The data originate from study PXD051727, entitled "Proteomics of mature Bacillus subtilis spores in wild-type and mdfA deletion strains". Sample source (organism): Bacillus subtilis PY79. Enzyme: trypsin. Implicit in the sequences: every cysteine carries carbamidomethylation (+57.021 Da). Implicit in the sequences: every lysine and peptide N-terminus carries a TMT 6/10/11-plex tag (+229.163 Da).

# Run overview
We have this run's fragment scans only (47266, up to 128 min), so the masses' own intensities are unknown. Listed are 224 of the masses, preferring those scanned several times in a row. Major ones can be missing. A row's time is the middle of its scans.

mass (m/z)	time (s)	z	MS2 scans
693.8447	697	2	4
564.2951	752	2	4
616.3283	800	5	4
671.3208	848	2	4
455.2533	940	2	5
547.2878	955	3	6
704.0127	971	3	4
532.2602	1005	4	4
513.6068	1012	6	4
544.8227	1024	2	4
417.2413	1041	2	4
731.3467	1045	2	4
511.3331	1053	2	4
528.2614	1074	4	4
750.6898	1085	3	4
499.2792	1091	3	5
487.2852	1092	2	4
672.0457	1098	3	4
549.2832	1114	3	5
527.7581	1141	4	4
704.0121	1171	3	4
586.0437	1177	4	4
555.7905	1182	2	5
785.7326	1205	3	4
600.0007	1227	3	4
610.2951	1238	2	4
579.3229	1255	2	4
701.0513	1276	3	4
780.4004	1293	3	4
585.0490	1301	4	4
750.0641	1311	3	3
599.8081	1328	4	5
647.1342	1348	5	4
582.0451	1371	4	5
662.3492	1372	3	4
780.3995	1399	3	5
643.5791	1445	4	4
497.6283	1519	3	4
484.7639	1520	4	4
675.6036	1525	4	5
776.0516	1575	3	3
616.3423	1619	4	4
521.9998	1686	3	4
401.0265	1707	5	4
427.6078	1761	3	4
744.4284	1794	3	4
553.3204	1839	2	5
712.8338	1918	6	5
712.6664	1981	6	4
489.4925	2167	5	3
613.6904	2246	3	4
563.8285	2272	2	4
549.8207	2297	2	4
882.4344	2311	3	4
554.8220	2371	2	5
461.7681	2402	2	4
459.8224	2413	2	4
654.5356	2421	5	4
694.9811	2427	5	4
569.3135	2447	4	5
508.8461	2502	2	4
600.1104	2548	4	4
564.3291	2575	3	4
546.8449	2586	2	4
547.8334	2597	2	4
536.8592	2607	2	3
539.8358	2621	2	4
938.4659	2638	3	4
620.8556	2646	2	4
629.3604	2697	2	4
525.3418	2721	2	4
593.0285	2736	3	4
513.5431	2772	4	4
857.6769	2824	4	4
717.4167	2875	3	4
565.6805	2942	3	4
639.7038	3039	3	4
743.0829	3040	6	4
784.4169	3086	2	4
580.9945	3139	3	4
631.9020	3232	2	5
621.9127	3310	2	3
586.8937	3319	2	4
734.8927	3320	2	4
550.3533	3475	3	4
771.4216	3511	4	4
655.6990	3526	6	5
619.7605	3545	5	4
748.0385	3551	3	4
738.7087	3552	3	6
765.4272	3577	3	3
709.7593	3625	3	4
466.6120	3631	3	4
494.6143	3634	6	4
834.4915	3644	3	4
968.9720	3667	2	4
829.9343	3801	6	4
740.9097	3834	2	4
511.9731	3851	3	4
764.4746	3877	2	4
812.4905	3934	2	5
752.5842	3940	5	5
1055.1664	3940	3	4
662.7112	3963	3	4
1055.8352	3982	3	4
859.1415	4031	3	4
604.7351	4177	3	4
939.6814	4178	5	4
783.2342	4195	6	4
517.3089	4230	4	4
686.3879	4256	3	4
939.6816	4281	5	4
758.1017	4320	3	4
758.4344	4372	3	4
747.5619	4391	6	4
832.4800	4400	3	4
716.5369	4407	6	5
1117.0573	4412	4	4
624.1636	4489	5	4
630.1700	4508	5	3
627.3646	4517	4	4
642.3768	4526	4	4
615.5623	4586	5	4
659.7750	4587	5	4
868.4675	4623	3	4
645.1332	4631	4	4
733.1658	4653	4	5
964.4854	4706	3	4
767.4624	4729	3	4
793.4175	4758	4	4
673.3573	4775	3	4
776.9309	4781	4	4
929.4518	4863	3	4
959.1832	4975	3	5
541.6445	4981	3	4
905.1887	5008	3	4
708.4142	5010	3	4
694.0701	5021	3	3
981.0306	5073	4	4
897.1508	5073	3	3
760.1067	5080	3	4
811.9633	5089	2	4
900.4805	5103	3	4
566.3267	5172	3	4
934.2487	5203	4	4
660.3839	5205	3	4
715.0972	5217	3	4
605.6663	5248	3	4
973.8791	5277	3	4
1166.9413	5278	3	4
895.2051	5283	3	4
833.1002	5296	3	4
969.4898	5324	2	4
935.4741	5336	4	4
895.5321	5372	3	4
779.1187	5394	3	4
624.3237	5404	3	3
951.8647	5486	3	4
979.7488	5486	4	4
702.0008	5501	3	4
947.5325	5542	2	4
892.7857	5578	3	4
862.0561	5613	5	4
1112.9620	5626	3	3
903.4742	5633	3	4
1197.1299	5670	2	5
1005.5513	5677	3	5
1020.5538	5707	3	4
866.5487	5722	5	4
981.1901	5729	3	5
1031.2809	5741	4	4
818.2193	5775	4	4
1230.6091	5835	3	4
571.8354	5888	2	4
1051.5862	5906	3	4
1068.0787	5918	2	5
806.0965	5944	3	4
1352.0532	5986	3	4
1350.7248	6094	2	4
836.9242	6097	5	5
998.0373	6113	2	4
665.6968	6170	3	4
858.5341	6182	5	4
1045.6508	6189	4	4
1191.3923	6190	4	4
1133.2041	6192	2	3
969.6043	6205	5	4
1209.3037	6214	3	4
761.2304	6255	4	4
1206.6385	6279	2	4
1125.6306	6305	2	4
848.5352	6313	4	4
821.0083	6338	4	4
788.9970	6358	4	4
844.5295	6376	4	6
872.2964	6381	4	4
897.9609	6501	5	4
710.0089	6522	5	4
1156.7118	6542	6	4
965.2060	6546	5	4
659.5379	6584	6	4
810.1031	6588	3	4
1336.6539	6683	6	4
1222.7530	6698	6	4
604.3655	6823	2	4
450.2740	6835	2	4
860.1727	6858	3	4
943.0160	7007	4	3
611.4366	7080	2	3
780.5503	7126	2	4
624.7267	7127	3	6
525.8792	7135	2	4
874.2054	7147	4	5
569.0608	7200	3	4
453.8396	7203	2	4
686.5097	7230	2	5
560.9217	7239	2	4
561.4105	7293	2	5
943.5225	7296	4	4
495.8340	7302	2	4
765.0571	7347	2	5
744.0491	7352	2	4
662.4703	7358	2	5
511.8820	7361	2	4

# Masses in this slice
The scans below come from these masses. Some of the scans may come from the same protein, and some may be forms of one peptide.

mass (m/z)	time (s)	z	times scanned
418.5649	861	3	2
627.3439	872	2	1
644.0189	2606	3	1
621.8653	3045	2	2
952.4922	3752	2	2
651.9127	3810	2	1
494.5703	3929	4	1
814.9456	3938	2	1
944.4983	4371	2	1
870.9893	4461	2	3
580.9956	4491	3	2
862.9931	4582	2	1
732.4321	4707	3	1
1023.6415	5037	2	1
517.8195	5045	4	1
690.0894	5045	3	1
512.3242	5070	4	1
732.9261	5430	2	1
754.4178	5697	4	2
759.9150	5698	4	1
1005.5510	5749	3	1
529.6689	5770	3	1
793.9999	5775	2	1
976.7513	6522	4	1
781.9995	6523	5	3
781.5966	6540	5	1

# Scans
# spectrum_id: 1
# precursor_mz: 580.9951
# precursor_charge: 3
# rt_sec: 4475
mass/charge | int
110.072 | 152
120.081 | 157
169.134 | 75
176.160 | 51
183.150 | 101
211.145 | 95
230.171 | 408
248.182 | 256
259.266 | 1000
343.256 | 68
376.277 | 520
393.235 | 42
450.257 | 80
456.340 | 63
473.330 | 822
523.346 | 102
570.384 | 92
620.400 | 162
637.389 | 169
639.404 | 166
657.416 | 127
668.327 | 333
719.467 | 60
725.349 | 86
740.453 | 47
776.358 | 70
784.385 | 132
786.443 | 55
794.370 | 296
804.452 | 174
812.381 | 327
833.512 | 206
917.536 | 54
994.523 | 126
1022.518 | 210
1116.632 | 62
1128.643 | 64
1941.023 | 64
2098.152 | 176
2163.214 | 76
Marked peaks: {"376.277": "y1 +K", "473.330": "y2 +P", "620.400": "y3 +F", "719.467": "y4 +V", "393.235": "b1 +Y", "450.257": "b2 +G", "668.327": "b3 +W[+31.9898]", "725.349": "b4 +G", "812.381": "b5 +S", "1022.518": "b7 +PL", "794.370": "b5-H2O", "784.385": "a5", "994.523": "a7", "183.150": "internal-PL-CO", "211.145": "internal-PL", "120.081": "Imm-F", "230.171": "cleaved tag"}
Peptide call: YGW[+31.9898]GSPLVFPK
Confidence: 90%
Protein: Probable NADH-dependent butanol dehydrogenase 1 (yugJ, O05239)

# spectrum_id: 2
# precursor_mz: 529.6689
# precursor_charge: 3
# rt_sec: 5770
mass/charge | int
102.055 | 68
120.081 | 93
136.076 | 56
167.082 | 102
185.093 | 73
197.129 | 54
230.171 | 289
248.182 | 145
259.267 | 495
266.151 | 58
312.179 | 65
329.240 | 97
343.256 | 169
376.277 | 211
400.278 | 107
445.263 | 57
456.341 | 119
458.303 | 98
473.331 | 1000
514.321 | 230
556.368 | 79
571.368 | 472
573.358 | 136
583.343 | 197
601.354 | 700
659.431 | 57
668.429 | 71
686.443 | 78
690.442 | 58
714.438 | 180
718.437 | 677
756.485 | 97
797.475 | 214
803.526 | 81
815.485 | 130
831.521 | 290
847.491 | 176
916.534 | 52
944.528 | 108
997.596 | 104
Marked peaks: {"376.277": "y1 +K", "473.331": "y2 +P", "659.431": "y4 +SV", "756.485": "y5 +P", "343.256": "b1 +L", "456.341": "b2 +L", "571.368": "b3 +N[+0.9840]", "718.437": "b4 +F", "831.521": "b5 +L", "997.596": "b7-H2O", "690.442": "a4", "803.526": "a5", "167.082": "internal-PS-H2O", "185.093": "internal-PS", "197.129": "internal-VP", "120.081": "Imm-F", "230.171": "cleaved tag"}
Peptide call: LLN[+0.9840]FLPSVPK
Confidence: 99%
Protein: Uncharacterized N-acetyltransferase CgeE (cgeE, P42093)

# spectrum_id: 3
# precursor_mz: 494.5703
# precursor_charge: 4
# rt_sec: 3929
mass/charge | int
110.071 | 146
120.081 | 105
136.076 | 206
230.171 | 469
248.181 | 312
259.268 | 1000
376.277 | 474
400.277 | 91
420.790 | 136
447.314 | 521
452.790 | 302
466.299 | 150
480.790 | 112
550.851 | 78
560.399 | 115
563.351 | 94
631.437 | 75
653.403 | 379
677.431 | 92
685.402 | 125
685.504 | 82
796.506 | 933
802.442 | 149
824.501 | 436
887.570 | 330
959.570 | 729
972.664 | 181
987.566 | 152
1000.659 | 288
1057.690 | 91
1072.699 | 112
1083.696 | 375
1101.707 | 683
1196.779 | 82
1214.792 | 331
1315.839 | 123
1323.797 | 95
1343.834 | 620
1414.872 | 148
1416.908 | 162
Marked peaks: {"376.277": "y1 +K", "447.314": "y2 +A", "560.399": "y3 +I", "631.437": "y4 +A", "887.570": "b4", "1000.659": "b5 +L", "1101.707": "b6 +T", "1214.792": "b7 +L", "1343.834": "b8 +E", "1414.872": "b9 +A", "1083.696": "b6-H2O", "1196.779": "b7-H2O", "972.664": "a5", "1315.839": "a8", "230.171": "cleaved tag"}
Peptide call: VKSNLTLEAIAK at M+1
Confidence: 99%
Protein: Trigger factor (tig, P80698)

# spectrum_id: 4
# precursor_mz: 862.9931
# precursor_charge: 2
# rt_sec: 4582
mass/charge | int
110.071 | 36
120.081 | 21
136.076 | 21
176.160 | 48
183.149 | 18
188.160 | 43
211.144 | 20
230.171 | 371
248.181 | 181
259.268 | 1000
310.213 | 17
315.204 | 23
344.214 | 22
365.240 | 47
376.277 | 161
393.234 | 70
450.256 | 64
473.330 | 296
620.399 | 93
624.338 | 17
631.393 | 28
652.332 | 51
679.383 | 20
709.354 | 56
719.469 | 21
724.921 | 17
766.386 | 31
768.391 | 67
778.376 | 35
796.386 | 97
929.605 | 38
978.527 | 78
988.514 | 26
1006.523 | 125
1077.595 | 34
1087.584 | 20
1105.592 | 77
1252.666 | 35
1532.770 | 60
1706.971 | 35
Against scan 1, this peptide measures about 15.99 Da lighter. The peaks in common include that scan's b1, b2, y1, y2, y3 and y4. Shifted by that mass: scan 1's b3 to 652.332, b4 to 709.354, b5 to 796.386, b7 to 1006.523.
Marked peaks: {"376.277": "y1 +K", "473.330": "y2 +P", "620.399": "y3 +F", "719.469": "y4 +V", "929.605": "y6 +PL", "393.234": "b1 +Y", "450.256": "b2 +G", "652.332": "b3 +W[+15.9949]", "709.354": "b4 +G", "796.386": "b5 +S", "1006.523": "b7 +PL", "1105.592": "b8 +V", "1252.666": "b9 +F", "778.376": "b5-H2O", "988.514": "b7-H2O", "1087.584": "b8-H2O", "365.240": "a1", "624.338": "a3", "768.391": "a5", "978.527": "a7", "1077.595": "a8", "310.213": "internal-PLV", "120.081": "Imm-F", "136.076": "Imm-Y", "230.171": "cleaved tag"}
Peptide call: YGW[+15.9949]GSPLVFPK
Confidence: 90%
Protein: Probable NADH-dependent butanol dehydrogenase 1 (yugJ, O05239)

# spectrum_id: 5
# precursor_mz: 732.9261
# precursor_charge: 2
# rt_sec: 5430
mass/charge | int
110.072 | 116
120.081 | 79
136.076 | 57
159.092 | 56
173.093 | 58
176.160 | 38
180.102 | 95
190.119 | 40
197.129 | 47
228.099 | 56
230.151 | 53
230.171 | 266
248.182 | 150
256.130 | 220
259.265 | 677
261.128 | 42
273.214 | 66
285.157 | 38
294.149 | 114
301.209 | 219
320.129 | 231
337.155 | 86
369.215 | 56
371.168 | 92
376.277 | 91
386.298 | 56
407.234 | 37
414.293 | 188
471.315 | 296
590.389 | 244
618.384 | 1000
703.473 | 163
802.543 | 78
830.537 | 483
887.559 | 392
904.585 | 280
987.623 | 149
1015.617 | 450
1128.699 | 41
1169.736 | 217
Marked peaks: no ion series assigned
Peptide call: none found

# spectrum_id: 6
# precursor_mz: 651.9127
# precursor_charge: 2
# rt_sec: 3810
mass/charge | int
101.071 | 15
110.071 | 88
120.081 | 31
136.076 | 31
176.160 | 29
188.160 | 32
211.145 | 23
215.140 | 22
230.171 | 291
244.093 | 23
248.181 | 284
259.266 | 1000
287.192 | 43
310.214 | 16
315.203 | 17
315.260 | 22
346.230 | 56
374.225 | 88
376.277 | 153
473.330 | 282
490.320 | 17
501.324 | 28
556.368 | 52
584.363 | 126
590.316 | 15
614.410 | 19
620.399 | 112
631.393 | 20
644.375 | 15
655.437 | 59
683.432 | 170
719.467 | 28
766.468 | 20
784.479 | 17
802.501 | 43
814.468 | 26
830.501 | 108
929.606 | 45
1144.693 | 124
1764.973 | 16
Relative to scan 4, this peptide measures about 422.16 Da lighter. Shared peaks include scan 4's y1, y2, y3, y4 and y6. Moved by the same mass: scan 4's b4 to 287.192 (b1 here), b5 to 374.225 (b2 here), b7 to 584.363 (b4 here), b8 to 683.432 (b5 here), b9 to 830.501 (b6 here).
Marked peaks: {"376.277": "y1 +K", "473.330": "y2 +P", "620.399": "y3 +F", "719.467": "y4 +V", "929.606": "y6 +PL", "287.192": "b1 +G", "374.225": "b2 +S", "584.363": "b4 +PL", "683.432": "b5 +V", "830.501": "b6 +F", "346.230": "a2", "556.368": "a4", "655.437": "a5", "802.501": "a6", "310.214": "internal-PLV", "120.081": "Imm-F", "230.171": "cleaved tag"}
Peptide call: GSPLVFPK
Confidence: 99%
Protein: Probable NADH-dependent butanol dehydrogenase 1 (yugJ, O05239)

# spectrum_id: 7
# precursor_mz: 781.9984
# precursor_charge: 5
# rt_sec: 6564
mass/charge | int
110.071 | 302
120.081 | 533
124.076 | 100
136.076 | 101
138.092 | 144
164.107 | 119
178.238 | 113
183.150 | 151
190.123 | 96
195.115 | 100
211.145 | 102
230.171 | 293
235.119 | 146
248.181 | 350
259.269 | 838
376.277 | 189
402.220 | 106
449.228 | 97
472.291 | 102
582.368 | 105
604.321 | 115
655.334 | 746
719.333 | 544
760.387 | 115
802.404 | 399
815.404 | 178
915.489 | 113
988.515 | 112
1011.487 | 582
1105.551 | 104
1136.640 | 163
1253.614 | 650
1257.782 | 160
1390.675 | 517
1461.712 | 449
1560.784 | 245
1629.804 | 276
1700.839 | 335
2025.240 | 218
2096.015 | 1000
Marked peaks: {"719.333": "y5", "402.220": "b2 +GD", "760.387": "b5 +WAT", "449.228": "b6++ +H", "1011.487": "b7 +N", "1253.614": "b9 +IE", "1390.675": "b10 +H", "1461.712": "b11 +A", "1560.784": "b12 +V", "2096.015": "b17", "655.334": "y5-CH4SO", "802.404": "y6-CH4SO", "915.489": "y7-CH4SO", "1629.804": "b13-H2O", "815.404": "b13-H2O++", "1700.839": "b14-H2O", "183.150": "internal-IP-CO", "211.145": "internal-IP", "235.119": "internal-PH", "110.071": "Imm-H", "120.081": "Imm-F", "136.076": "Imm-Y", "230.171": "cleaved tag"}
Peptide call: GDWATHNIEHAVSAVYDIPHAGGLAILFPNWM[+15.9949]R at M+2
Confidence: 80%
Next best: GDWATHNIEHAVSAVYDIPHAGGLAILFPNW[+15.9949]MR at M+2 (10%)
Localization is not certain.
Protein: Probable NADH-dependent butanol dehydrogenase 1 (yugJ, O05239)

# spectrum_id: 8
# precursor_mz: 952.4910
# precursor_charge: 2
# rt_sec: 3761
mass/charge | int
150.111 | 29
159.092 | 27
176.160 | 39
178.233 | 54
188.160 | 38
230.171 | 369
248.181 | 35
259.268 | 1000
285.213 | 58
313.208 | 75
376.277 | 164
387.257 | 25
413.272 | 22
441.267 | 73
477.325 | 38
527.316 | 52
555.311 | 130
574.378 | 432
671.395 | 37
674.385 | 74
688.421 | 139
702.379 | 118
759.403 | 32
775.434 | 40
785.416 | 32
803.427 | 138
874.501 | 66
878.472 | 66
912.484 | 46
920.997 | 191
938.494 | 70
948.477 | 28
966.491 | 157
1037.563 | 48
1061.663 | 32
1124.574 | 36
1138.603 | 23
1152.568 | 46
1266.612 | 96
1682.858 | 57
Marked peaks: {"376.277": "y1 +K", "477.325": "y2 +T", "574.378": "y3 +P", "688.421": "y4 +N", "874.501": "y5 +W", "1037.563": "y6 +Y", "1138.603": "y7 +T", "671.395": "y4-NH3", "441.267": "b2-CH4SO", "555.311": "b3-CH4SO", "702.379": "b4-CH4SO", "803.427": "b5-CH4SO", "966.491": "b6-CH4SO", "1152.568": "b7-CH4SO", "1266.612": "b8-CH4SO", "159.092": "Imm-W", "230.171": "cleaved tag"}
Peptide call: M[+15.9949]QNFTYWNPTK
Confidence: 99%
Protein: Probable NADH-dependent butanol dehydrogenase 1 (yugJ, O05239)

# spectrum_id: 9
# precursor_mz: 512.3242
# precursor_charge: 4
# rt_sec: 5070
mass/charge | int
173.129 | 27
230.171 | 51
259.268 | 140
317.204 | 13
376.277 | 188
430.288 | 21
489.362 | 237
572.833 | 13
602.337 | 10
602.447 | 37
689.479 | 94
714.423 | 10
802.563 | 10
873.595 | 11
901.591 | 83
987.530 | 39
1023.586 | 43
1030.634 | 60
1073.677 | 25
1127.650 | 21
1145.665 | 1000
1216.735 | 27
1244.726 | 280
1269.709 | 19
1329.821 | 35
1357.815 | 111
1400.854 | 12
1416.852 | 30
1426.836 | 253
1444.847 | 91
Marked peaks: {"376.277": "y1 +K", "489.362": "y2 +L", "602.447": "y3 +I", "689.479": "y4 +S", "802.563": "y5 +L", "317.204": "b1 +S", "430.288": "b2 +L", "901.591": "b4 +NK", "1030.634": "b5 +E", "1145.665": "b6 +D", "1244.726": "b7 +V", "1357.815": "b8 +L", "1444.847": "b9 +S", "1127.650": "b6-H2O", "1426.836": "b9-H2O", "873.595": "a4", "1216.735": "a7", "1329.821": "a8", "1416.852": "a9", "602.337": "internal-KED", "230.171": "cleaved tag"}
Peptide call: SLNKEDVLSILK
Confidence: 99%
Protein: Probable NADH-dependent butanol dehydrogenase 1 (yugJ, O05239)

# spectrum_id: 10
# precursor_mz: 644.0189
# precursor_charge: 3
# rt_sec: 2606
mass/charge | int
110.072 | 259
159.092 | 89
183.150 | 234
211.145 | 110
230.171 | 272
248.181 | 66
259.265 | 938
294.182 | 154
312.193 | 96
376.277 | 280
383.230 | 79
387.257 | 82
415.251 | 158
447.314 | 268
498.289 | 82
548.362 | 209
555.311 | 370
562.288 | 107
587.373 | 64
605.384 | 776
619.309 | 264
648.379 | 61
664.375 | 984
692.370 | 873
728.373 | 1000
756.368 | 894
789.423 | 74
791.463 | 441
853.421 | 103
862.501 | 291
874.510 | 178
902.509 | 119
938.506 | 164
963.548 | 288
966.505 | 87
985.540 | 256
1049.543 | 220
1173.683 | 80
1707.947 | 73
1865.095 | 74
Marked peaks: {"376.277": "y1 +K", "447.314": "y2 +A", "548.362": "y3 +T", "605.384": "y4 +G", "791.463": "y5 +W", "862.501": "y6 +A", "963.548": "y7 +T", "1173.683": "y9 +PL", "415.251": "b2 +GQ", "562.288": "b3 +M[+15.9949]", "619.309": "b4 +G", "756.368": "b5 +H", "853.421": "b6 +P", "966.505": "b7 +L", "587.373": "y4-H2O", "498.289": "b3-CH4SO", "555.311": "b4-CH4SO", "692.370": "b5-CH4SO", "789.423": "b6-CH4SO", "902.509": "b7-CH4SO", "1049.543": "b8-H2O", "387.257": "a2", "728.373": "a5", "938.506": "a7", "183.150": "internal-PL-CO", "211.145": "internal-PL", "294.182": "internal-PLT-H2O", "312.193": "internal-PLT", "383.230": "internal-PLTA", "110.072": "Imm-H", "159.092": "Imm-W", "230.171": "cleaved tag"}
Peptide call: GQM[+15.9949]GHPLTAWGTAK at M+1
Confidence: 99%
Protein: Uncharacterized N-acetyltransferase CgeE (cgeE, P42093)

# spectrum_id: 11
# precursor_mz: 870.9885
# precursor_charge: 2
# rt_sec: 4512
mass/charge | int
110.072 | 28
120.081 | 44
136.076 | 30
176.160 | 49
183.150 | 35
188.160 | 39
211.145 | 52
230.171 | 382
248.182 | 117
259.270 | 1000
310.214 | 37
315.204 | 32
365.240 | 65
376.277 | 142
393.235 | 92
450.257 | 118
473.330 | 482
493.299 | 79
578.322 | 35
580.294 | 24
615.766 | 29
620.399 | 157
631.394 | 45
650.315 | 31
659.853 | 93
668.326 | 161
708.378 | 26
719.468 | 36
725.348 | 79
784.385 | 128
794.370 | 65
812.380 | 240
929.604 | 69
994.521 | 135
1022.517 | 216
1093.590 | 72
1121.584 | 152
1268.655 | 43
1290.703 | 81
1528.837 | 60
The same neutral mass as scan 1, at another charge. The peaks in common include that scan's b3, b4, b5, b7, y1, y2, y3 and y4.
Marked peaks: {"376.277": "y1 +K", "473.330": "y2 +P", "620.399": "y3 +F", "719.468": "y4 +V", "929.604": "y6 +PL", "393.235": "b1 +Y", "450.257": "b2 +G", "668.326": "b3 +W[+31.9898]", "725.348": "b4 +G", "812.380": "b5 +S", "1022.517": "b7 +PL", "1121.584": "b8 +V", "1268.655": "b9 +F", "650.315": "b3-H2O", "794.370": "b5-H2O", "365.240": "a1", "784.385": "a5", "994.521": "a7", "1093.590": "a8", "183.150": "internal-PL-CO", "211.145": "internal-PL", "310.214": "internal-PLV", "120.081": "Imm-F", "136.076": "Imm-Y", "230.171": "cleaved tag"}
Peptide call: YGW[+31.9898]GSPLVFPK
Confidence: 90%
Protein: Probable NADH-dependent butanol dehydrogenase 1 (yugJ, O05239)

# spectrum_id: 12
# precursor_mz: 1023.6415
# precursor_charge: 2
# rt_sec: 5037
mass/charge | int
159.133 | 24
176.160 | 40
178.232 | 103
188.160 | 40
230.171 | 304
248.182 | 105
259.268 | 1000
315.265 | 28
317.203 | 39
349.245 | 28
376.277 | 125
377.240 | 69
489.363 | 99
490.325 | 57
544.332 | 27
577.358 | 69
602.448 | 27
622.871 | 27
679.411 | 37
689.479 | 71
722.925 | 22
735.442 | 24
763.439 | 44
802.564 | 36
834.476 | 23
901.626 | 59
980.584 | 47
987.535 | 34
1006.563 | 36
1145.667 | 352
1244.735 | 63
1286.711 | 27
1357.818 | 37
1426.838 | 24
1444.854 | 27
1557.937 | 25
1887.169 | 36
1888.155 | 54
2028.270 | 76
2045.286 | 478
Same neutral mass as scan 9, in a different charge state. Shared peaks include that scan's b7, b8, b9, y1, y2, y3, y4 and y5.
Marked peaks: {"376.277": "y1 +K", "489.363": "y2 +L", "602.448": "y3 +I", "689.479": "y4 +S", "802.564": "y5 +L", "901.626": "y6 +V", "317.203": "b1 +S", "544.332": "b3 +LN", "1145.667": "b6 +KED", "1244.735": "b7 +V", "622.871": "b7++", "1357.818": "b8 +L", "679.411": "b8++", "1444.854": "b9 +S", "722.925": "b9++", "1557.937": "b10 +I", "1426.838": "b9-H2O", "230.171": "cleaved tag"}
Peptide call: SLNKEDVLSILK
Confidence: 99%
Protein: Probable NADH-dependent butanol dehydrogenase 1 (yugJ, O05239)

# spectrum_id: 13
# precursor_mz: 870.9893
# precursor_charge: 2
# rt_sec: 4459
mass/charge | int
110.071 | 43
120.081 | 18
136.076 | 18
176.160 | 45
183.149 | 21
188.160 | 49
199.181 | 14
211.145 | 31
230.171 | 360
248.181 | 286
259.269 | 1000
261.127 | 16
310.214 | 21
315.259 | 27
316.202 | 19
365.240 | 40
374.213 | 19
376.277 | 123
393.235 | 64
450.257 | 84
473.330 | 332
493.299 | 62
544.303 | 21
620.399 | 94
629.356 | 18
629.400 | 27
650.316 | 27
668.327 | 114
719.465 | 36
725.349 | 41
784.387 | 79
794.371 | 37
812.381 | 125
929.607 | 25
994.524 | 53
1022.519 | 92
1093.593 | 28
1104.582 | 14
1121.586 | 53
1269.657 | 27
The same neutral mass as scan 1, in a different charge state and at about the same time. Recurring here: scan 1's b3, b4, b5, b7, y1, y2, y3 and y4.
Marked peaks: {"376.277": "y1 +K", "473.330": "y2 +P", "620.399": "y3 +F", "719.465": "y4 +V", "929.607": "y6 +PL", "393.235": "b1 +Y", "450.257": "b2 +G", "668.327": "b3 +W[+31.9898]", "725.349": "b4 +G", "812.381": "b5 +S", "1022.519": "b7 +PL", "1121.586": "b8 +V", "650.316": "b3-H2O", "794.371": "b5-H2O", "365.240": "a1", "784.387": "a5", "994.524": "a7", "1093.593": "a8", "310.214": "internal-PLV", "120.081": "Imm-F", "136.076": "Imm-Y", "230.171": "cleaved tag"}
Peptide call: YGW[+31.9898]GSPLVFPK
Confidence: 90%
Protein: Probable NADH-dependent butanol dehydrogenase 1 (yugJ, O05239)

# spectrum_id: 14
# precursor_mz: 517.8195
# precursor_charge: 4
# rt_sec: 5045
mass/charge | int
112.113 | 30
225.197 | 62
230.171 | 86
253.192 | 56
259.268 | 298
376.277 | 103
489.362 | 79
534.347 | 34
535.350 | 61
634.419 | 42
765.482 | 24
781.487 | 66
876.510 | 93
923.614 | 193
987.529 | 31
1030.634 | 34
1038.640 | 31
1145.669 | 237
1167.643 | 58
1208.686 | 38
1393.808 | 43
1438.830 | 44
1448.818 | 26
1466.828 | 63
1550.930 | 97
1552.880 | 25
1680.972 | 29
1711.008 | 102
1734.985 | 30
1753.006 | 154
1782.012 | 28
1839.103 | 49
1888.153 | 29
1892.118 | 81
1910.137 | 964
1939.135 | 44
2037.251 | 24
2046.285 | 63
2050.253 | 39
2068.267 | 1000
Marked peaks: {"376.277": "y1 +K", "489.362": "y2 +L", "1038.640": "y7", "1030.634": "b5", "1167.643": "b6 +D[+21.9819]", "1466.828": "b9 +VLS", "1448.818": "b9-H2O", "1438.830": "a9", "2068.267": "parent", "230.171": "cleaved tag"}
Peptide call: SLNKEDVLSILK plus a sodium ion in place of a proton (+21.982 Da), site not determined
Confidence: 40%
Protein: Probable NADH-dependent butanol dehydrogenase 1 (yugJ, O05239), if the peptide is right

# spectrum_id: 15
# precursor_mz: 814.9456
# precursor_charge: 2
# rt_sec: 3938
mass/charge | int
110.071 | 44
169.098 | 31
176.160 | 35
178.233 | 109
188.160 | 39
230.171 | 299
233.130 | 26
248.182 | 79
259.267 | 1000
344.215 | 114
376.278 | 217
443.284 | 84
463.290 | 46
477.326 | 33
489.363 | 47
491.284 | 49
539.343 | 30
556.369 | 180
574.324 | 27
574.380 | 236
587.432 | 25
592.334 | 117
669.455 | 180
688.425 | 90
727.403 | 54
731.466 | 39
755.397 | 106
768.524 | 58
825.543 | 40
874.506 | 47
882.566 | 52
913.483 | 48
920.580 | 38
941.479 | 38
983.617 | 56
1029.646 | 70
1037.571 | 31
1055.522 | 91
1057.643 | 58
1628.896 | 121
Relative to scan 8, this peptide measures about 275.09 Da lighter. Recurring here: that scan's y1, y2, y3, y4, y5 and y6.
Marked peaks: {"376.278": "y1 +K", "477.326": "y2 +T", "574.380": "y3 +P", "688.425": "y4 +N", "874.506": "y5 +W", "1037.571": "y6 +Y", "344.215": "b1 +N", "491.284": "b2 +F", "592.334": "b3 +T", "755.397": "b4 +Y", "941.479": "b5 +W", "1055.522": "b6 +N", "556.369": "y3-H2O", "574.324": "b3-H2O", "463.290": "a2", "727.403": "a4", "913.483": "a5", "1628.896": "parent", "230.171": "cleaved tag"}
Peptide call: NFTYWNPTK
Confidence: 99%
Protein: Probable NADH-dependent butanol dehydrogenase 1 (yugJ, O05239)

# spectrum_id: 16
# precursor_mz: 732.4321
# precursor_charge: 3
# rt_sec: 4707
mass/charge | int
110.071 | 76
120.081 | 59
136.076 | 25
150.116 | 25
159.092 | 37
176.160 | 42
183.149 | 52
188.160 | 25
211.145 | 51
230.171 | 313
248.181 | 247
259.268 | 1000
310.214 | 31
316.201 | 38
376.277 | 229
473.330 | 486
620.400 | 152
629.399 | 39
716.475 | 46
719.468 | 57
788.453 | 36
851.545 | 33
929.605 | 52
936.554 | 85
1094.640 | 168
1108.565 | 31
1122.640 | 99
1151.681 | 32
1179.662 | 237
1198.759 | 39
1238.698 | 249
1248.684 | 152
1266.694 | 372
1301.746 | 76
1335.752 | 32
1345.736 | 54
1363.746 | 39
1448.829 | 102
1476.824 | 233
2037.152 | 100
Compared with scan 6, the neutral mass is about 892.46 Da heavier. The peaks in common include that scan's y1, y2, y3, y4 and y6. Shifted by that mass: scan 6's b1 to 1179.662 (b6 here), b2 to 1266.694 (b7 here), b4 to 1476.824 (b9 here).
Marked peaks: {"376.277": "y1 +K", "473.330": "y2 +P", "620.400": "y3 +F", "719.468": "y4 +V", "929.605": "y6 +PL", "716.475": "b2 +EK", "936.554": "b4 +YG", "1122.640": "b5 +W", "1179.662": "b6 +G", "1266.694": "b7 +S", "1363.746": "b8 +P", "1476.824": "b9 +L", "788.453": "b10++ +V", "1248.684": "b7-H2O", "1345.736": "b8-H2O", "851.545": "a3", "1094.640": "a5", "1238.698": "a7", "1335.752": "a8", "1448.829": "a9", "183.149": "internal-PL-CO", "211.145": "internal-PL", "310.214": "internal-PLV", "120.081": "Imm-F", "136.076": "Imm-Y", "159.092": "Imm-W", "230.171": "cleaved tag"}
Peptide call: EKYGWGSPLVFPK
Confidence: 99%
Protein: Probable NADH-dependent butanol dehydrogenase 1 (yugJ, O05239)

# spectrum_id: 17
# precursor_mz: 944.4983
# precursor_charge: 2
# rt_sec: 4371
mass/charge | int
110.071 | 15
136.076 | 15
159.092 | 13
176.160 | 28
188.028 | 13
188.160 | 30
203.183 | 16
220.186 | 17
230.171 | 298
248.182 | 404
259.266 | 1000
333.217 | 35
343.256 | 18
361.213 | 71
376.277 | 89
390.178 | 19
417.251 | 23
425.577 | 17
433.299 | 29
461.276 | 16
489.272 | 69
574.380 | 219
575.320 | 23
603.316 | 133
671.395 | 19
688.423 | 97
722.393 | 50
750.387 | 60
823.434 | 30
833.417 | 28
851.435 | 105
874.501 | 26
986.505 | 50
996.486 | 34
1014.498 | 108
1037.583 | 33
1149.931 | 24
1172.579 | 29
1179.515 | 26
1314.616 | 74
Relative to scan 8, this peptide measures about 15.99 Da lighter. The peaks in common include scan 8's y1, y3, y4 and y5.
Marked peaks: {"376.277": "y1 +K", "574.380": "y3 +PT", "688.423": "y4 +N", "874.501": "y5 +W", "361.213": "b1 +M", "489.272": "b2 +Q", "603.316": "b3 +N", "750.387": "b4 +F", "851.435": "b5 +T", "1014.498": "b6 +Y", "1314.616": "b8 +WN", "671.395": "y4-NH3", "833.417": "b5-H2O", "996.486": "b6-H2O", "333.217": "a1", "461.276": "a2", "575.320": "a3", "722.393": "a4", "823.434": "a5", "986.505": "a6", "390.178": "internal-QNF", "136.076": "Imm-Y", "159.092": "Imm-W", "230.171": "cleaved tag"}
Peptide call: MQNFTYWNPTK
Confidence: 99%
Protein: Probable NADH-dependent butanol dehydrogenase 1 (yugJ, O05239)

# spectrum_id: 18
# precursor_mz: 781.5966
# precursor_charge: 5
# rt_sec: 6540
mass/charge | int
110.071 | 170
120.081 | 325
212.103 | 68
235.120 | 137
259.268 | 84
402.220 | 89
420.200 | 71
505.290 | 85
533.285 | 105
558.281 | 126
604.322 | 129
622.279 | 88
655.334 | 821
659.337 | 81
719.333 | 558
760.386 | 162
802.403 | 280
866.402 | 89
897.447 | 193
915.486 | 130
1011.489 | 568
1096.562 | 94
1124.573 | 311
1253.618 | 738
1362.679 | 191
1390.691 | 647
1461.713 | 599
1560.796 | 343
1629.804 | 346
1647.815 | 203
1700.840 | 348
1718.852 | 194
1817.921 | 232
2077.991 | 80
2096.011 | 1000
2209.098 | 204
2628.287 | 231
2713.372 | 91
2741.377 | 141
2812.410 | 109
Marked peaks: {"622.279": "y4", "719.333": "y5 +P", "866.402": "y6 +F", "402.220": "b2 +GD", "659.337": "b4 +WA", "760.386": "b5 +T", "897.447": "b6 +H", "1011.489": "b7 +N", "1124.573": "b8 +I", "1253.618": "b9 +E", "1461.713": "b11 +HA", "1560.796": "b12 +V", "1647.815": "b13 +S", "1718.852": "b14 +A", "1817.921": "b15 +V", "2096.011": "b17 +YD", "2209.098": "b18 +I", "2628.287": "b23", "2741.377": "b24 +L", "2812.410": "b25 +A", "558.281": "y4-CH4SO", "655.334": "y5-CH4SO", "802.403": "y6-CH4SO", "915.486": "y7-CH4SO", "1629.804": "b13-H2O", "1700.840": "b14-H2O", "2077.991": "b17-H2O", "1362.679": "b24-NH3++", "2713.372": "a24", "212.103": "internal-PN", "235.120": "internal-PH", "420.200": "internal-PHAGG", "533.285": "internal-PHAGGL", "110.071": "Imm-H", "120.081": "Imm-F"}
Peptide call: GDWATHNIEHAVSAVYDIPHAGGLAILFPNWM[+15.9949]R
Confidence: 99%
Protein: Probable NADH-dependent butanol dehydrogenase 1 (yugJ, O05239)

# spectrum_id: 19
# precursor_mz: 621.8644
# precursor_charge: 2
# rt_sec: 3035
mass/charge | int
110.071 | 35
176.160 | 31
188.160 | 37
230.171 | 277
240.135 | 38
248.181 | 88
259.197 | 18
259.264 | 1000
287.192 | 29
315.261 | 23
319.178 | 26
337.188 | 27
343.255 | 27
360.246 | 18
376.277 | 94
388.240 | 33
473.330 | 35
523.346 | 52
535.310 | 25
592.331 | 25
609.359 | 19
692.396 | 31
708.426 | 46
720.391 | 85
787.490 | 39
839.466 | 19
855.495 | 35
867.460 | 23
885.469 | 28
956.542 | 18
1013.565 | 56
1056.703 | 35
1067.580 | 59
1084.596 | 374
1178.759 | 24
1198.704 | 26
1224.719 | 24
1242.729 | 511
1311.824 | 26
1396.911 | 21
Marked peaks: {"376.277": "y1 +K", "523.346": "y2 +F", "708.426": "y4 +GQ", "855.495": "y5 +F", "956.542": "y6 +T", "287.192": "b1 +G", "388.240": "b2 +T", "535.310": "b3 +F", "592.331": "b4 +G", "720.391": "b5 +Q", "867.460": "b6 +F", "259.197": "a1", "360.246": "a2", "692.396": "a5", "839.466": "a6", "1242.729": "parent", "230.171": "cleaved tag"}
Peptide call: GTFGQFK
Confidence: 90%
Protein: Probable NADH-dependent butanol dehydrogenase 1 (yugJ, O05239)

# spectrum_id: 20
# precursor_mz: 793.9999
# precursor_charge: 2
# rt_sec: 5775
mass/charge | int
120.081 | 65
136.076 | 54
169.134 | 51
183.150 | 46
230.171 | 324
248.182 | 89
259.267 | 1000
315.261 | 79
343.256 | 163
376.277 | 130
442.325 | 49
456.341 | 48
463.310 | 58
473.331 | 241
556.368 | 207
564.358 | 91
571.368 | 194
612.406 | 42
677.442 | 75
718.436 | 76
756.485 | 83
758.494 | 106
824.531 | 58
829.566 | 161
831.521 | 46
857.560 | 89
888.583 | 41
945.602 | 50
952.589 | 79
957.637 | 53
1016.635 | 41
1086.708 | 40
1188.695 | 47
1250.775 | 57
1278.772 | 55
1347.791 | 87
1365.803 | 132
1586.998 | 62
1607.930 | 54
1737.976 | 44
Same neutral mass as scan 2, in a different charge state and at about the same time. The peaks in common include that scan's b1, b2, b3, b4, b5, y1, y2 and y5.
Marked peaks: {"376.277": "y1 +K", "473.331": "y2 +P", "756.485": "y5 +PSV", "1016.635": "y7 +FL", "343.256": "b1 +L", "456.341": "b2 +L", "571.368": "b3 +N[+0.9840]", "718.436": "b4 +F", "831.521": "b5 +L", "315.261": "a1", "1586.998": "parent", "120.081": "Imm-F", "230.171": "cleaved tag"}
Peptide call: LLN[+0.9840]FLPSVPK
Confidence: 99%
Protein: Uncharacterized N-acetyltransferase CgeE (cgeE, P42093)

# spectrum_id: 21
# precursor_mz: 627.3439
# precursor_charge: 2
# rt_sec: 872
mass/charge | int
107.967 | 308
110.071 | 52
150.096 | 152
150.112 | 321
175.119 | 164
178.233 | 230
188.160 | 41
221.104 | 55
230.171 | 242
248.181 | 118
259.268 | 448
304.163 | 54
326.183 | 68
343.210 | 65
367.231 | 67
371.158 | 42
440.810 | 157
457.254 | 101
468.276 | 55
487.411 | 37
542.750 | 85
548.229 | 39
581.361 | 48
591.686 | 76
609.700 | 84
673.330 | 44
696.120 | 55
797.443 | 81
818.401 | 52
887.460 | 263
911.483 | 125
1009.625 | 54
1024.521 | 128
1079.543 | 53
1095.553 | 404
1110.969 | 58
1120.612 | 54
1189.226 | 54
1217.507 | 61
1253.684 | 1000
Marked peaks: {"175.119": "y1 +R", "343.210": "y3 +PA", "457.254": "y4 +N", "673.330": "y6 +SE", "887.460": "y8 +TL", "367.231": "b1 +H", "468.276": "b2 +T", "581.361": "b3 +L", "797.443": "b5 +SE", "911.483": "b6 +N", "326.183": "y3-NH3", "1253.684": "parent", "110.071": "Imm-H", "230.171": "cleaved tag"}
Peptide call: HTLSENPAR
Confidence: 99%
Protein: Probable NADH-dependent butanol dehydrogenase 1 (yugJ, O05239)

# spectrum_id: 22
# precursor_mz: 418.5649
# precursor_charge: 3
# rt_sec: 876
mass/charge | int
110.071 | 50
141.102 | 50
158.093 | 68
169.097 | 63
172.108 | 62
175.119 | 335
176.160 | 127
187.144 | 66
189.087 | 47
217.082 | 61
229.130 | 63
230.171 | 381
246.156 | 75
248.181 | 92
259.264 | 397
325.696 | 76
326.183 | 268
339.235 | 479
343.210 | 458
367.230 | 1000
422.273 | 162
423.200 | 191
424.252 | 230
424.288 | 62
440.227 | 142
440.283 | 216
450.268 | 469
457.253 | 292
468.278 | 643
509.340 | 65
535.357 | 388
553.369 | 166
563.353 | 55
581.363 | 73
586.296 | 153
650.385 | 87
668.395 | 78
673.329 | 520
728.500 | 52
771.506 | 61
The same neutral mass as scan 21, at another charge and at about the same time. Recurring here: scan 21's b1, b2, b3, y1, y3, y4 and y6.
Marked peaks: {"175.119": "y1 +R", "246.156": "y2 +A", "343.210": "y3 +P", "172.108": "y3++", "457.253": "y4 +N", "229.130": "y4++", "586.296": "y5 +E", "673.329": "y6 +S", "367.230": "b1 +H", "468.278": "b2 +T", "581.363": "b3 +L", "668.395": "b4 +S", "158.093": "y1-NH3", "326.183": "y3-NH3", "440.227": "y4-NH3", "450.268": "b2-H2O", "563.353": "b3-H2O", "650.385": "b4-H2O", "325.696": "b4-H2O++", "339.235": "a1", "440.283": "a2", "553.369": "a3", "141.102": "internal-PA-CO", "169.097": "internal-PA", "189.087": "internal-SE-CO", "217.082": "internal-SE", "110.071": "Imm-H", "230.171": "cleaved tag"}
Peptide call: HTLSENPAR
Confidence: 99%
Protein: Probable NADH-dependent butanol dehydrogenase 1 (yugJ, O05239)

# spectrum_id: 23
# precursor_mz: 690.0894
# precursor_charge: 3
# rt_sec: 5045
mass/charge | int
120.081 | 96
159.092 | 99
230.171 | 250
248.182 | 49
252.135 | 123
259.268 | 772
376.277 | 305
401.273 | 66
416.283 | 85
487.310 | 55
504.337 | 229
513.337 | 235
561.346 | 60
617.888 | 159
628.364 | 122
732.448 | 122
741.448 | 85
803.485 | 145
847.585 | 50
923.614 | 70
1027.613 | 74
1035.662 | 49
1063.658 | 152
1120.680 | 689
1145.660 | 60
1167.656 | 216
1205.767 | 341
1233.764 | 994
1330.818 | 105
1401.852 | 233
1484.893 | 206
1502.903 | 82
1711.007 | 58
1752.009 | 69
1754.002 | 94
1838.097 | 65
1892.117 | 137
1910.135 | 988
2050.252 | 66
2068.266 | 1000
Marked peaks: {"376.277": "y1 +K", "1167.656": "b6", "2068.266": "parent", "230.171": "cleaved tag"}
Peptide call: SLNKEDVLSILK with a sodium ion in place of a proton (+21.982 Da) (unlocalised)
Confidence: 35%
Next best: PSRYSSEKVISK (5%)
The evidence is split between these peptides.
Protein: Probable NADH-dependent butanol dehydrogenase 1 (yugJ, O05239), if the peptide is right

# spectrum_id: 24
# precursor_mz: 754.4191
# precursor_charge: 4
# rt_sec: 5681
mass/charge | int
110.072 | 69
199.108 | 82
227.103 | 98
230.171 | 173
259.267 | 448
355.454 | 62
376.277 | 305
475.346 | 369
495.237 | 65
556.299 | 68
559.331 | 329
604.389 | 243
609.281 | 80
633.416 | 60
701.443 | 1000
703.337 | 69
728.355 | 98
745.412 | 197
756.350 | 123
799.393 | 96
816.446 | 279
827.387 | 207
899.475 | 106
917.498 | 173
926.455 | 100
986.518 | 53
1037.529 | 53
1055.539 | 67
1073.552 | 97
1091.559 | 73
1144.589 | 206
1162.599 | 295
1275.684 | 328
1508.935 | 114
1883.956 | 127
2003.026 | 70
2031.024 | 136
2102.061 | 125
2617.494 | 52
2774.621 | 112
Marked peaks: {"376.277": "y1 +K", "475.346": "y2 +V", "604.389": "y3 +E", "701.443": "y4 +P", "559.331": "b3 +TLD", "745.412": "b4 +W", "816.446": "b5 +A", "917.498": "b6 +T", "1091.559": "b8 +SS", "1162.599": "b9 +A", "1275.684": "b10 +I", "1883.956": "b15", "2031.024": "b16 +F", "2102.061": "b17 +A", "986.518": "b7-H2O", "1073.552": "b8-H2O", "1144.589": "b9-H2O", "2003.026": "a16", "199.108": "internal-PE-CO", "227.103": "internal-PE", "495.237": "internal-PPHY", "609.281": "internal-PPHYN", "756.350": "internal-PPHYNF", "110.072": "Imm-H", "230.171": "cleaved tag"}
Peptide call: TLDWATSSAIPPHYNFAVLPEVK
Confidence: 90%
Protein: Quinol oxidase subunit 1 (qoxB, P34956)

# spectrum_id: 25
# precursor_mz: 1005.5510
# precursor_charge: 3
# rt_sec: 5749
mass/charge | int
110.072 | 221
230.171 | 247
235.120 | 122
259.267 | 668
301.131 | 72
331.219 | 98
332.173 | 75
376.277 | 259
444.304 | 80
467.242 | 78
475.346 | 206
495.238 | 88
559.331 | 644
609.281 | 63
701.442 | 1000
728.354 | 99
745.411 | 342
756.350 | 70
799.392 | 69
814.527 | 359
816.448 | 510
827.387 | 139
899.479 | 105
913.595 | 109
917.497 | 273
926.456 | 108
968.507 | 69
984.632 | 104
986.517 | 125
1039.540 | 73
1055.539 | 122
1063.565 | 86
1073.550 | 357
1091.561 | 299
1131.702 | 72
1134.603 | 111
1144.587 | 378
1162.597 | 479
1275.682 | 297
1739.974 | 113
The same neutral mass as scan 24, in a different charge state. Recurring here: that scan's b5, b6, b8, b9, b10, y1, y2 and y4.
Marked peaks: {"376.277": "y1 +K", "475.346": "y2 +V", "701.442": "y4 +PE", "814.527": "y5 +L", "913.595": "y6 +V", "984.632": "y7 +A", "1131.702": "y8 +F", "1739.974": "y13", "331.219": "b1 +T", "444.304": "b2 +L", "559.331": "b3 +D", "745.411": "b4 +W", "816.448": "b5 +A", "917.497": "b6 +T", "1091.561": "b8 +SS", "1162.597": "b9 +A", "1275.682": "b10 +I", "899.479": "b6-H2O", "986.517": "b7-H2O", "1073.550": "b8-H2O", "1144.587": "b9-H2O", "1063.565": "a8", "1134.603": "a9", "235.120": "internal-PH", "301.131": "internal-HY", "332.173": "internal-PPH", "495.238": "internal-PPHY", "609.281": "internal-PPHYN", "756.350": "internal-PPHYNF", "110.072": "Imm-H", "230.171": "cleaved tag"}
Peptide call: TLDWATSSAIPPHYNFAVLPEVK
Confidence: 99%
Protein: Quinol oxidase subunit 1 (qoxB, P34956)

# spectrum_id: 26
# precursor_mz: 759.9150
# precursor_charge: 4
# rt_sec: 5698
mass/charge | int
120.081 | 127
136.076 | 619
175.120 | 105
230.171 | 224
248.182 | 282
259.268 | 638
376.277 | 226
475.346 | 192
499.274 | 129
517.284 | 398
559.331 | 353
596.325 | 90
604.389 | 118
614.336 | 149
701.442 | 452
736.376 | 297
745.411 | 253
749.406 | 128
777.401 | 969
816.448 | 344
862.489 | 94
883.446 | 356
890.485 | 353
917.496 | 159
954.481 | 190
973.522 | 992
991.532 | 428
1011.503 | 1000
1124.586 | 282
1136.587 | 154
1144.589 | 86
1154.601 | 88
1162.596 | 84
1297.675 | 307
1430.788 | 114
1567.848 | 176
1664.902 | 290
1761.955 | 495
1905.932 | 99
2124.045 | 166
Marked peaks: no ion series assigned
Peptide call: none found

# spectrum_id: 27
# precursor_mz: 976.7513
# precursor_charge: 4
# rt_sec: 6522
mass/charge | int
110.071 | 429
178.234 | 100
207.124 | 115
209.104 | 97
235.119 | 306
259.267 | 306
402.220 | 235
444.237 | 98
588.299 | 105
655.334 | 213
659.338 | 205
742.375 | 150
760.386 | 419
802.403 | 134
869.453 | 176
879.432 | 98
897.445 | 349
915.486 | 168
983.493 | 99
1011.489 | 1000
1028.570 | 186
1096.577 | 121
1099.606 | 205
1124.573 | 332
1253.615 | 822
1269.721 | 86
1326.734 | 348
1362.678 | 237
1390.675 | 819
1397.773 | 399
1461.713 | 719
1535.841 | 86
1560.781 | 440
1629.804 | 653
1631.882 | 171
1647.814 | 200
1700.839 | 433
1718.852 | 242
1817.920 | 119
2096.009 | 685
Same neutral mass as scan 18, in a different charge state and at about the same time. Recurring here: that scan's b8, b9, b11, b12, b13, b14, b15 and b17.
Marked peaks: {"402.220": "b2 +GD", "588.299": "b3 +W", "659.338": "b4 +A", "760.386": "b5 +T", "897.445": "b6 +H", "1011.489": "b7 +N", "1124.573": "b8 +I", "1253.615": "b9 +E", "1390.675": "b10 +H", "1461.713": "b11 +A", "1560.781": "b12 +V", "1647.814": "b13 +S", "1718.852": "b14 +A", "1817.920": "b15 +V", "2096.009": "b17 +YD", "444.237": "y3-CH4SO", "655.334": "y5-CH4SO", "802.403": "y6-CH4SO", "915.486": "y7-CH4SO", "1028.570": "y8-CH4SO", "1099.606": "y9-CH4SO", "1269.721": "y11-CH4SO", "1326.734": "y12-CH4SO", "1397.773": "y13-CH4SO", "1631.882": "y15-CH4SO", "742.375": "b5-H2O", "879.432": "b6-H2O", "1629.804": "b13-H2O", "1700.839": "b14-H2O", "1362.678": "b24-NH3++", "869.453": "a6", "983.493": "a7", "1096.577": "a8", "207.124": "internal-PH-CO", "209.104": "internal-HA", "235.119": "internal-PH", "110.071": "Imm-H"}
Peptide call: GDWATHNIEHAVSAVYDIPHAGGLAILFPNWM[+15.9949]R
Confidence: 90%
Protein: Probable NADH-dependent butanol dehydrogenase 1 (yugJ, O05239)

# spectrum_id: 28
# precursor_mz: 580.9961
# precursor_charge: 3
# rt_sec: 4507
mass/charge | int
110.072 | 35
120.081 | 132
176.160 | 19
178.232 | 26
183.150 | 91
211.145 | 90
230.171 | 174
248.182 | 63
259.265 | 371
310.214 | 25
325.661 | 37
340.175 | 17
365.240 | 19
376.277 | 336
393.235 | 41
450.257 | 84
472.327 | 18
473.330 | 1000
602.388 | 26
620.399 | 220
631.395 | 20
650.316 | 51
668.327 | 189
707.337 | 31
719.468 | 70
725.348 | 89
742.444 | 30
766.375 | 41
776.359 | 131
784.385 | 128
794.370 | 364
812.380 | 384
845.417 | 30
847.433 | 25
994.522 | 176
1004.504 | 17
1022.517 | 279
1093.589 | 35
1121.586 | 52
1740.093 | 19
The same neutral mass as scan 13, at another charge. Recurring here: that scan's b4, b5, b7, b8, y1, y2, y3 and y4.
Marked peaks: {"376.277": "y1 +K", "473.330": "y2 +P", "620.399": "y3 +F", "719.468": "y4 +V", "393.235": "b1 +Y", "450.257": "b2 +G", "668.327": "b3 +W[+31.9898]", "725.348": "b4 +G", "812.380": "b5 +S", "1022.517": "b7 +PL", "1121.586": "b8 +V", "602.388": "y3-H2O", "650.316": "b3-H2O", "707.337": "b4-H2O", "794.370": "b5-H2O", "1004.504": "b7-H2O", "365.240": "a1", "784.385": "a5", "994.522": "a7", "1093.589": "a8", "183.150": "internal-PL-CO", "211.145": "internal-PL", "310.214": "internal-PLV", "120.081": "Imm-F", "230.171": "cleaved tag"}
Peptide call: YGW[+31.9898]GSPLVFPK
Confidence: 90%
Protein: Probable NADH-dependent butanol dehydrogenase 1 (yugJ, O05239)

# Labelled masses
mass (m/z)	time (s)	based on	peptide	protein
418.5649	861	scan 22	HTLSENPAR	yugJ
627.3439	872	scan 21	HTLSENPAR	yugJ
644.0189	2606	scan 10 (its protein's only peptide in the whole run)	GQM[+15.9949]GHPLTAWGTAK at M+1	cgeE (rests on one peptide)
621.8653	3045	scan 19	GTFGQFK	yugJ
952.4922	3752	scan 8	M[+15.9949]QNFTYWNPTK	yugJ
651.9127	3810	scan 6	GSPLVFPK	yugJ
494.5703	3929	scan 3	VKSNLTLEAIAK at M+1	tig
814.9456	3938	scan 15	NFTYWNPTK	yugJ
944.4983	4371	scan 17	MQNFTYWNPTK	yugJ
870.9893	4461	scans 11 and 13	YGW[+31.9898]GSPLVFPK	yugJ
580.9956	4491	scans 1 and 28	YGW[+31.9898]GSPLVFPK	yugJ
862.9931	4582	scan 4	YGW[+15.9949]GSPLVFPK	yugJ
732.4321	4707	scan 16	EKYGWGSPLVFPK	yugJ
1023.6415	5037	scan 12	SLNKEDVLSILK	yugJ
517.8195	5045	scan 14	SLNKEDVLSILK with a sodium ion in place of a proton (+21.982 Da) (unlocalised) (only a guess)	yugJ, if the peptide is right
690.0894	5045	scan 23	SLNKEDVLSILK, carrying a sodium ion in place of a proton (+21.982 Da) at an undetermined site (only a guess)	yugJ, if the peptide is right
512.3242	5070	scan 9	SLNKEDVLSILK	yugJ
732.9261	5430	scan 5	unknown	-
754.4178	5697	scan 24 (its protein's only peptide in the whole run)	TLDWATSSAIPPHYNFAVLPEVK	qoxB (rests on one peptide)
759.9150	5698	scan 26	unknown	-
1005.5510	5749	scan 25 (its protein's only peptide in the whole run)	TLDWATSSAIPPHYNFAVLPEVK	qoxB (rests on one peptide)
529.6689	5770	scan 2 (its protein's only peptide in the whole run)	LLN[+0.9840]FLPSVPK	cgeE (rests on one peptide)
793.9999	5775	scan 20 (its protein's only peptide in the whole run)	LLN[+0.9840]FLPSVPK	cgeE (rests on one peptide)
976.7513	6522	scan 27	GDWATHNIEHAVSAVYDIPHAGGLAILFPNWM[+15.9949]R	yugJ
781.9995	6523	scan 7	GDWATHNIEHAVSAVYDIPHAGGLAILFPNWM[+15.9949]R at M+2 (site uncertain)	yugJ
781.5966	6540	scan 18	GDWATHNIEHAVSAVYDIPHAGGLAILFPNWM[+15.9949]R	yugJ

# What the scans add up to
- Scans 1, 4, 6, 7, 8, 9, 11, 12, 13, 15, 16, 17, 18, 19, 21, 22, 27 and 28: 9 peptides of Probable NADH-dependent butanol dehydrogenase 1 (yugJ, O05239). These scans cover residues 1-11, 159-171, 262-303 and 366-384 of its 387 residues. Scans 14 and 23 may belong here too.
- Scans 2, 10 and 20: 2 peptides of Uncharacterized N-acetyltransferase CgeE (cgeE, P42093). These scans cover residues 53-62 and 109-122 of its 259 residues.